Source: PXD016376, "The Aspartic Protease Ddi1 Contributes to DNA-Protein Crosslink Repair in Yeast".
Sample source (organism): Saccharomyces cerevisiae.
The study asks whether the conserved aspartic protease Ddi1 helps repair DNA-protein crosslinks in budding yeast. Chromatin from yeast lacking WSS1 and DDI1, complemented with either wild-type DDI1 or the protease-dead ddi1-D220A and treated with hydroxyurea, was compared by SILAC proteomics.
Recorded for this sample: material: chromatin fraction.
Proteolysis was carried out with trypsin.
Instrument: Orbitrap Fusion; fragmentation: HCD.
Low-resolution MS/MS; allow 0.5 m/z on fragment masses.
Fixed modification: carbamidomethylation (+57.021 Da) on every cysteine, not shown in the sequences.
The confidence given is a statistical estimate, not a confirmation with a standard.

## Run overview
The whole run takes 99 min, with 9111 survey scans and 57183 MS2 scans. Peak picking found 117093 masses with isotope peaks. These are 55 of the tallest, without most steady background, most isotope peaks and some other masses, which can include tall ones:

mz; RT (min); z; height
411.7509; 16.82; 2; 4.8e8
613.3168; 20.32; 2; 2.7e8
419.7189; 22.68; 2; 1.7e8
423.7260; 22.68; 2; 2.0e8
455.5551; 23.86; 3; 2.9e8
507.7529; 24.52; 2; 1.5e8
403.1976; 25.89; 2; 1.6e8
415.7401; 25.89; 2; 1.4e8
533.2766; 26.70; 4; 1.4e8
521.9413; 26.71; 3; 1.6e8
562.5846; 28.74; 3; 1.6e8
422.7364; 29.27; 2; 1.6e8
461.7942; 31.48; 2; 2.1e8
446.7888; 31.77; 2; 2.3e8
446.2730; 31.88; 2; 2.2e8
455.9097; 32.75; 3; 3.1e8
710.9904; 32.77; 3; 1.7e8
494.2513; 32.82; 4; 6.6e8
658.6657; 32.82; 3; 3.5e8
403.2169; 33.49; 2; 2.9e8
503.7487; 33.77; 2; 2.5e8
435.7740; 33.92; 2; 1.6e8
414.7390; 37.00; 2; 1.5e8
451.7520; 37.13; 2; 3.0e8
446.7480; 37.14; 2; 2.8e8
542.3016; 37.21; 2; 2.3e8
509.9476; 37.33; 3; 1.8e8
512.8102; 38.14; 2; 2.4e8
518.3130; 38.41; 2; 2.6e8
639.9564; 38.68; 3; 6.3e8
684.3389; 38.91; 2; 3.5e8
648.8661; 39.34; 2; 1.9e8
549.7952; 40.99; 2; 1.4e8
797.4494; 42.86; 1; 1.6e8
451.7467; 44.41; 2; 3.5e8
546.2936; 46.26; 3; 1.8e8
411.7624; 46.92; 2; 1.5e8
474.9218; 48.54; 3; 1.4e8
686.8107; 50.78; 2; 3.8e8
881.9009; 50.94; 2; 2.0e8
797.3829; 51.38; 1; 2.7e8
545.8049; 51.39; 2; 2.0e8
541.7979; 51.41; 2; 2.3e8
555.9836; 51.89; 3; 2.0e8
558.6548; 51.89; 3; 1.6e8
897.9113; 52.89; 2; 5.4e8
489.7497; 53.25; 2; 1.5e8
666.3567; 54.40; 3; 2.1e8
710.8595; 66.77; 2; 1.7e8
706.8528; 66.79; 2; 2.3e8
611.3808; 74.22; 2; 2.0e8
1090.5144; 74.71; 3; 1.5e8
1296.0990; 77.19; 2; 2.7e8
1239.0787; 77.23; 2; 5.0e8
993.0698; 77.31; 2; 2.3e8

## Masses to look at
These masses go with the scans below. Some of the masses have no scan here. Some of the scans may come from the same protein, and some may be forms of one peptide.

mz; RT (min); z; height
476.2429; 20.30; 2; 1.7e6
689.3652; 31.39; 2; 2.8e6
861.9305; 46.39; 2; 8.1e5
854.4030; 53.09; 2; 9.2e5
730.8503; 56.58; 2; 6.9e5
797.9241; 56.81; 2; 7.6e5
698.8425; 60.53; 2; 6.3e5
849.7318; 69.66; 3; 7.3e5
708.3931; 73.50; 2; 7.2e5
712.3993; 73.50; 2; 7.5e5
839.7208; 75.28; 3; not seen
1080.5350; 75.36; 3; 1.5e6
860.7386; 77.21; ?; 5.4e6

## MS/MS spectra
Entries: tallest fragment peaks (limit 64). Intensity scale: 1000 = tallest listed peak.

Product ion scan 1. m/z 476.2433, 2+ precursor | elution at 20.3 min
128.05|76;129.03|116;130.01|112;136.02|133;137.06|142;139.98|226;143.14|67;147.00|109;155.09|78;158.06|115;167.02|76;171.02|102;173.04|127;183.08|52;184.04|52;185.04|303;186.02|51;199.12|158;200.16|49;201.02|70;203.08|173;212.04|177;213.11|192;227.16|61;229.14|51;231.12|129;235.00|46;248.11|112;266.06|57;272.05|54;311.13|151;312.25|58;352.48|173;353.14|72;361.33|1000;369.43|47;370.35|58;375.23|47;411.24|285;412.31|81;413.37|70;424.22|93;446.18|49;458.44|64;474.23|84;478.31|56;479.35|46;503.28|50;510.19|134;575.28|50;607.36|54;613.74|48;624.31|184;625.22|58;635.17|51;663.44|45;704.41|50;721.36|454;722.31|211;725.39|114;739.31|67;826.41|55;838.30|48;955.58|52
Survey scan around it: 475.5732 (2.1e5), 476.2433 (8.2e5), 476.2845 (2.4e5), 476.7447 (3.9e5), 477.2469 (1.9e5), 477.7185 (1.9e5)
Peak assignments:
y1-H2O	129.03
immonium Y	136.02
y1	147.00
a2	203.08
b2-H2O	213.11
b2	231.12
y2	248.11
b3-NH3	311.13
y6++	361.33
y3	411.24
y3 M+1	412.31
b4-H2O	424.22
y4	510.19
y5-NH3	607.36
y5	624.31
y5 M+1	625.22
y6	721.36
y6 M+1	722.31
Candidates, best first:
1. ETPNVYTK (prob. 0.99)

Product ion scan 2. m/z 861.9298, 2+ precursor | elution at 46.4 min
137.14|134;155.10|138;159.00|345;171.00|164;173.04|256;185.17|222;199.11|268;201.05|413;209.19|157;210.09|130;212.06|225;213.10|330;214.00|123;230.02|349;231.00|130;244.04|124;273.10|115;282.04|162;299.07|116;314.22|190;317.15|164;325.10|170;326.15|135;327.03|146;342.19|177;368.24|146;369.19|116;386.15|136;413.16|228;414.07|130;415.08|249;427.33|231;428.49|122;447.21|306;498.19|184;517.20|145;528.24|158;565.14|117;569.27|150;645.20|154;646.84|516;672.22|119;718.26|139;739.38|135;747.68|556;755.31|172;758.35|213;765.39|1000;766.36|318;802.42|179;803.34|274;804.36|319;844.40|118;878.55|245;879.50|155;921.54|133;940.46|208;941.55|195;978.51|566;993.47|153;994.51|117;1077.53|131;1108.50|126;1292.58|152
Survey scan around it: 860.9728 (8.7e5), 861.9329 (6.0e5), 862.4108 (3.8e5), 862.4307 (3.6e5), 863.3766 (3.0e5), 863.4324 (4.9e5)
Peak assignments:
b2	159.00
y1	185.17
b3-H2O	212.06
b3	230.02
b4-H2O	299.07
y2	314.22
b4	317.15
b5-H2O	413.16
y3	427.33
y4	498.19
b6	528.24
y5	569.27
y12++	646.84
y14++	747.68
y7	765.39
y7 M+1	766.36
y8	878.55
y8 M+1	879.50
b10-H2O	940.46
y9	993.47
y9 M+1	994.51
y10	1108.50
y12	1292.58
Candidates, best first:
1. SAASNPSDDIPVAAIER(+10) (prob. 0.99)

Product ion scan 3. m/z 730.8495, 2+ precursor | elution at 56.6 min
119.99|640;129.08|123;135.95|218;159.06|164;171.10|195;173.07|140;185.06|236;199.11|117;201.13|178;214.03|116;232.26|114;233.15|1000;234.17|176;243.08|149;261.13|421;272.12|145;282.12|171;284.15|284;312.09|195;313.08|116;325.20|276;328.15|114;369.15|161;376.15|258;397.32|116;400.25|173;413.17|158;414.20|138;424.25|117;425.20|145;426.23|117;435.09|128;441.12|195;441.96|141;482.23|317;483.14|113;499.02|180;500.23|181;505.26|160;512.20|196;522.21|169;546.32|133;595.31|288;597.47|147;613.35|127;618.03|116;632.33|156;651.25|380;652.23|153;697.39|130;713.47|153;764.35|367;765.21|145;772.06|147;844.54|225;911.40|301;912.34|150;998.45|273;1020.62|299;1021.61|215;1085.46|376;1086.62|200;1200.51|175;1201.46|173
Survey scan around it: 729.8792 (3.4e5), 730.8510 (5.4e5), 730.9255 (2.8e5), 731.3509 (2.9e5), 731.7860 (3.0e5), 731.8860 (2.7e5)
Peak assignments:
immonium F	119.99
immonium Y	135.95
y1	185.06
a2	233.15
b2-H2O	243.08
b2	261.13
y2	272.12
b3	376.15
y3	435.09
y4	522.21
y5	651.25
y5 M+1	652.23
b6	697.39
y6	764.35
y6 M+1	765.21
y7	911.40
y7 M+1	912.34
y8	998.45
y9	1085.46
y9 M+1	1086.62
y10	1200.51
Candidates, best first:
1. IFDSSFIESYSR(+10) (prob. 0.99)

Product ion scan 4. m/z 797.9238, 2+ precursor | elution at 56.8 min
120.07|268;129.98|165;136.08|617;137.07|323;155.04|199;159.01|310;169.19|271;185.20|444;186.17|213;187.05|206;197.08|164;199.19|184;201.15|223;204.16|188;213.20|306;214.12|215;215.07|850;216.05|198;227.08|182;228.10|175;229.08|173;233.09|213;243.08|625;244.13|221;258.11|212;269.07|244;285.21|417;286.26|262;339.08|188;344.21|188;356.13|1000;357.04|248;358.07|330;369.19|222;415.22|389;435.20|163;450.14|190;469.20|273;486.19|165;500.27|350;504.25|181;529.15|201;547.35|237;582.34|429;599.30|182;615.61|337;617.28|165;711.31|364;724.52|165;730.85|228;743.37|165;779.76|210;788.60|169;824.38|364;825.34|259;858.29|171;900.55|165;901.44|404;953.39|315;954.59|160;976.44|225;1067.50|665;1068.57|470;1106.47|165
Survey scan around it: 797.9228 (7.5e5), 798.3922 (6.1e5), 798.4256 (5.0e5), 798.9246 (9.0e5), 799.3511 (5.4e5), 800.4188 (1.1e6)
Peak assignments:
y1	155.04
a2	215.07
b2	243.08
y2	269.07
y3-NH3	339.08
y3	356.13
y3 M+1	357.04
b3	358.07
b4	415.22
y4	469.20
y5	582.34
y6	711.31
y7	824.38
y8	953.39
y8 M+1	954.59
y9	1067.50
y9 M+1	1068.57
Candidates, best first:
1. LEDGINELELISNK(+8) (prob. 0.99)

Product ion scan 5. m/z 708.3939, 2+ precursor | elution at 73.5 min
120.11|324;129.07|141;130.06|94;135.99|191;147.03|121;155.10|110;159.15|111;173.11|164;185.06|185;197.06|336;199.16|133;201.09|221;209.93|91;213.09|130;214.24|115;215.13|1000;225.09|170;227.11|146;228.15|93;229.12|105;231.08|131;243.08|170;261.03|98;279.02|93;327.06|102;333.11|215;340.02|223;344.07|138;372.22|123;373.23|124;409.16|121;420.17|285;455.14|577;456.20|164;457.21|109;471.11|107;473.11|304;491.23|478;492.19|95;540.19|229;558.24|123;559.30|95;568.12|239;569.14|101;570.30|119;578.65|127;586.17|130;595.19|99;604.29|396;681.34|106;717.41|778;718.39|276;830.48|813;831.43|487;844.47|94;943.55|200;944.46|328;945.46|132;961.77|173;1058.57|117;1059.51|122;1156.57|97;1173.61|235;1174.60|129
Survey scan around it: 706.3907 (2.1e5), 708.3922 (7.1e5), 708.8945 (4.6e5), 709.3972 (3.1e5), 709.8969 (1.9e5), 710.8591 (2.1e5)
Peak assignments:
y1-H2O	129.07
y1	147.03
immonium W	159.15
a2	215.13
b2-H2O	225.09
b2	243.08
y2	333.11
b3-H2O	340.02
y3	420.17
b4-H2O	455.14
b4-H2O M+1	456.20
b4	473.11
y4	491.23
y4 M+1	492.19
a5	558.24
b5-H2O	568.12
b5-H2O M+1	569.14
b5	586.17
y5	604.29
b6-H2O	681.34
y6	717.41
y6 M+1	718.39
y7	830.48
y7 M+1	831.43
y8	943.55
y9	1058.57
y10-NH3	1156.57
y10	1173.61
y10 M+1	1174.60
Candidates, best first:
1. EIDDIILLASWK (prob. 0.99)

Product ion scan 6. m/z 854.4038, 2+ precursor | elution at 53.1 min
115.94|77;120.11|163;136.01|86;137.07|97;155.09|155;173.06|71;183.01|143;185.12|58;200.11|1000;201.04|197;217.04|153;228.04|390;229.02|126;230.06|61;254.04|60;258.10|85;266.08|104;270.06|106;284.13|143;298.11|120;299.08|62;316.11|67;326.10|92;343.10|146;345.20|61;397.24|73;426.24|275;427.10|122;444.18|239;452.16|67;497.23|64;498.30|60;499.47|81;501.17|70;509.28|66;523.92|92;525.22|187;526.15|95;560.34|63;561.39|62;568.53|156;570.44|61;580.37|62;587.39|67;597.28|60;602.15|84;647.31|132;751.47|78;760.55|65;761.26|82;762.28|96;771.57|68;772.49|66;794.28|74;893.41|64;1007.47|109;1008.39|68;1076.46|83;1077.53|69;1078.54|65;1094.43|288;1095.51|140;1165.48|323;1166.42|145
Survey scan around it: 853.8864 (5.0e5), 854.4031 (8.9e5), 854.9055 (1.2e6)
Peak assignments:
immonium Y	136.01
y1-H2O	137.07
y1	155.09
a2	200.11
b2	228.04
y2-H2O	266.08
y2	284.13
b3-NH3	326.10
b3	343.10
y3	397.24
b4-H2O	426.24
b4	444.18
b5-H2O	525.22
y4	560.34
b6-NH3	597.28
y5	647.31
y6	762.28
y7	893.41
y8	1007.47
y8 M+1	1008.39
y9-H2O	1076.46
y9	1094.43
y9 M+1	1095.51
y10	1165.48
y10 M+1	1166.42
Candidates, best first:
1. NIDTVASNMDSYLEK(+8) (prob. 0.99)

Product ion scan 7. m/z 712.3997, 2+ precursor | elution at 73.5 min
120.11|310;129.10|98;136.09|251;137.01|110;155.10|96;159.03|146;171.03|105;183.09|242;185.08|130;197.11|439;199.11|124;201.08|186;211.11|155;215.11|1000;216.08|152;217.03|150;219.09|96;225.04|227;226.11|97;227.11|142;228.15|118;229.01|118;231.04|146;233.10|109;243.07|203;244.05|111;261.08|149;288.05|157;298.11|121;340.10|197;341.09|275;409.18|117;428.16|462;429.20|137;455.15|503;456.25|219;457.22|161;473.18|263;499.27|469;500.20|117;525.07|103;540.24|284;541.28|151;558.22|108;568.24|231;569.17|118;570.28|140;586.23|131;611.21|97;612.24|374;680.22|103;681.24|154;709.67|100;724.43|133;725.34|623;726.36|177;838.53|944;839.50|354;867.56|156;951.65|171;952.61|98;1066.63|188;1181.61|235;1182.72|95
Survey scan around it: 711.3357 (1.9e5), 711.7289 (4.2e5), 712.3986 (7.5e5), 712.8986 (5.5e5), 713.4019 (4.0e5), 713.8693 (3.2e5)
Against scan 5, the neutral mass is about 8.01 Da heavier. The peaks in common include scan 5's b2, b4 and b5. Shifted by that mass: that scan's y1 to 155.10, y2 to 341.09, y3 to 428.16, y4 to 499.27, y5 to 612.24.
Peak assignments:
y1	155.10
immonium W	159.03
a2	215.11
b2-H2O	225.04
b2	243.07
b3-H2O	340.10
y2	341.09
y3	428.16
y3 M+1	429.20
b4-H2O	455.15
b4	473.18
y4	499.27
y4 M+1	500.20
a5	558.22
b5-H2O	568.24
b5	586.23
y5	612.24
b6-H2O	681.24
y6	725.34
y6 M+1	726.36
y7	838.53
y7 M+1	839.50
y8	951.65
y8 M+1	952.61
y9	1066.63
y10	1181.61
y10 M+1	1182.72
Candidates, best first:
1. EIDDIILLASWK(+8) (prob. 0.99)

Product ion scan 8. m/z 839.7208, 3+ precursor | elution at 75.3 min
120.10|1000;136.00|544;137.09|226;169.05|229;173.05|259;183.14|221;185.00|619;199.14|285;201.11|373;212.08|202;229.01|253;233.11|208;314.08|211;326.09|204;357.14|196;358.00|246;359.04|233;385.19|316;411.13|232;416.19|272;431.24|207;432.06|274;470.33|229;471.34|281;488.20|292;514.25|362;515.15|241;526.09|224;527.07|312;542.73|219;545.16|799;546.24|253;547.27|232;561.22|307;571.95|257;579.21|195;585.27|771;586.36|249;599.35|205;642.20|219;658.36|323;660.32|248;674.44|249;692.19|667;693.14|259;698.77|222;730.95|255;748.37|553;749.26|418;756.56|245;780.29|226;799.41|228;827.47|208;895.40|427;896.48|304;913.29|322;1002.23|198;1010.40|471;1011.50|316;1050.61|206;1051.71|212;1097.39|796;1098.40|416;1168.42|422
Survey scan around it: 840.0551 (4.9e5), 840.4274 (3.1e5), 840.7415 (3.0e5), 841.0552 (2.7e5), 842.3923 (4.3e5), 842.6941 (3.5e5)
Peak assignments:
immonium F	120.10
immonium Y	136.00
a2	173.05
b2-H2O	183.14
y1	185.00
b2	201.11
y2	314.08
y3	385.19
b4	416.19
y4	514.25
b5	545.16
b5 M+1	546.24
y5	585.27
y5 M+1	586.36
b6	692.19
b6 M+1	693.14
y12++	698.77
y6	748.37
y7	895.40
y7 M+1	896.48
y16++	913.29
y8	1010.40
y8 M+1	1011.50
y18++	1051.71
y9	1097.39
y9 M+1	1098.40
y10	1168.42
Candidates, best first:
1. ISSQEFPNFADLASDFYAEAER(+10) (prob. 0.99)

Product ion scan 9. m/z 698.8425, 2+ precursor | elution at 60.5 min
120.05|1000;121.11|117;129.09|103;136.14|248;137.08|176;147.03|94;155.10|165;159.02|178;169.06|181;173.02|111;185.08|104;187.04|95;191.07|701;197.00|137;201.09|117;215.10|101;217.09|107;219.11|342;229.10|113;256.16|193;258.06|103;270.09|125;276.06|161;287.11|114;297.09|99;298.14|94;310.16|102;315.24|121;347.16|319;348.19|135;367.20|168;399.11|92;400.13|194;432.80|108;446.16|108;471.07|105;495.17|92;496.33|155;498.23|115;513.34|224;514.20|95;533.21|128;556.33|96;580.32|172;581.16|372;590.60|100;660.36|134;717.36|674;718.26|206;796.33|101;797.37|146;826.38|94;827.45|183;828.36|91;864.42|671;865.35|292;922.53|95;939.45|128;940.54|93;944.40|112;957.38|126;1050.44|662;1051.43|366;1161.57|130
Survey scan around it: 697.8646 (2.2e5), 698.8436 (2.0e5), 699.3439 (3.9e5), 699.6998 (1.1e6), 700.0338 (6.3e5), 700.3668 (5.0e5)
Peak assignments:
immonium F	120.05
y1	155.10
immonium W	159.02
a2	191.07
b2-H2O	201.09
b2	219.11
y2	256.16
b3	347.16
y3-H2O	367.20
y7++	432.80
y4	513.34
y4 M+1	514.20
b4	533.21
y5	660.36
y6	717.36
y6 M+1	718.26
y7	864.42
y7 M+1	865.35
y8	1050.44
y8 M+1	1051.43
y9-NH3	1161.57
Candidates, best first:
1. AFQWFGFQETK(+8) (prob. 0.99)

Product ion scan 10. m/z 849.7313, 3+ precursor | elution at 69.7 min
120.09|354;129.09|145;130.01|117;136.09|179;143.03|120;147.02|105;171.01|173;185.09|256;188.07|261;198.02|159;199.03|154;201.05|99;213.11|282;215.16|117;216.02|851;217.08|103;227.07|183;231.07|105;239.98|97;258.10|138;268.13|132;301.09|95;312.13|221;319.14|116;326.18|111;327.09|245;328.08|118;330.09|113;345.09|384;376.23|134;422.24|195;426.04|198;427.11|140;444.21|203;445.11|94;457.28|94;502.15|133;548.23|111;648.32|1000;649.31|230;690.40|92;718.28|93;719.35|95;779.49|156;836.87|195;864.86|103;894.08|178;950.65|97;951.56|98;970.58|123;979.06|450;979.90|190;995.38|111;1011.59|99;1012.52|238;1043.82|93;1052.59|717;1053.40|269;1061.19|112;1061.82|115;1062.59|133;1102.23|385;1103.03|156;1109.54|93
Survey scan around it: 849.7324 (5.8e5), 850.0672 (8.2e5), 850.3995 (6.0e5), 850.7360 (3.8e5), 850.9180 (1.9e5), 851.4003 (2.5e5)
Peak assignments:
immonium F	120.09
y1-H2O	129.09
immonium Y	136.09
y1	147.02
a2	188.07
b2	216.02
y2-NH3	258.10
b3-H2O	327.09
b3	345.09
y3	422.24
b4	444.21
y5 or b6	648.32
b12++	719.35
y12++	779.49
y13++	836.87
b15++	894.08
y15++ or b16++	950.65
y16++	979.06
y8	995.38
y17++	1052.59
y18++	1102.23
Candidates, best first:
1. NTEVFGNIDFYHDFSIPEFQK (prob. 0.99)

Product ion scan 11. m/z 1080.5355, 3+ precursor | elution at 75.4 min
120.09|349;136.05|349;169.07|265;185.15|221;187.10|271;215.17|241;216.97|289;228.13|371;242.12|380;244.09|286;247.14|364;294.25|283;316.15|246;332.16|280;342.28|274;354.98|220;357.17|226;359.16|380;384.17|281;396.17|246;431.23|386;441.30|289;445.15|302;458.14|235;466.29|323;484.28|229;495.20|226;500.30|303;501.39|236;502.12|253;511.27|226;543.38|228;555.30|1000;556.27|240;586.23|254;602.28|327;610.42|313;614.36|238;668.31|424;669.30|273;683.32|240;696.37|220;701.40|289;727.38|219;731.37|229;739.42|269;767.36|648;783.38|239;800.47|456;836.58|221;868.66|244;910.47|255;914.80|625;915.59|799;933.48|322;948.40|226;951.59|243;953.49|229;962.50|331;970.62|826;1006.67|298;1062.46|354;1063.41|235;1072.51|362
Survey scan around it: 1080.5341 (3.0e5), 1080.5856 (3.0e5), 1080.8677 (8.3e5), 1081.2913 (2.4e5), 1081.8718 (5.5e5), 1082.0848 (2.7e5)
Peak assignments:
immonium F	120.09
immonium Y	136.05
b2	228.13
y2	294.25
b4-H2O	384.17
y7++	431.23
y3	441.30
b6-H2O	586.23
y8	948.40
b18++	951.59
y16++	970.62
y9	1062.46
y9 M+1	1063.41
Candidates, best first:
1. VQSSTTTILANIAPFNNEYLNSSDAFFFK (prob. 0.90)

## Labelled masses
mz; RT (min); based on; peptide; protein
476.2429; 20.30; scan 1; ETPNVYTK; MDN1
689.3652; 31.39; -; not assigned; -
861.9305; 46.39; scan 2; SAASNPSDDIPVAAIER(+10); MDN1
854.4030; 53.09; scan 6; NIDTVASNMDSYLEK(+8); MDN1
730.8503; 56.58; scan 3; IFDSSFIESYSR(+10); MDN1
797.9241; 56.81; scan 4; LEDGINELELISNK(+8); MDN1
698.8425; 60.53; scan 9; AFQWFGFQETK(+8); MDN1
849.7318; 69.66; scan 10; NTEVFGNIDFYHDFSIPEFQK; MDN1
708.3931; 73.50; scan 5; EIDDIILLASWK; MDN1
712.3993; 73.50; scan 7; EIDDIILLASWK(+8); MDN1
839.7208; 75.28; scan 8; ISSQEFPNFADLASDFYAEAER(+10); MDN1
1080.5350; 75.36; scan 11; VQSSTTTILANIAPFNNEYLNSSDAFFFK; MDN1
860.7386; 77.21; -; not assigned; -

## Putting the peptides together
- Scans 1, 2, 3, 4, 5, 6, 7, 8, 9, 10 and 11: 10 peptides of Midasin (MDN1, Q12019). These scans cover residues 2688-2701, 3273-3293, 3503-3514, 3600-3636, 3640-3647, 3687-3715, 3725-3741, 3852-3863 and 4770-4780 of its 4910 residues.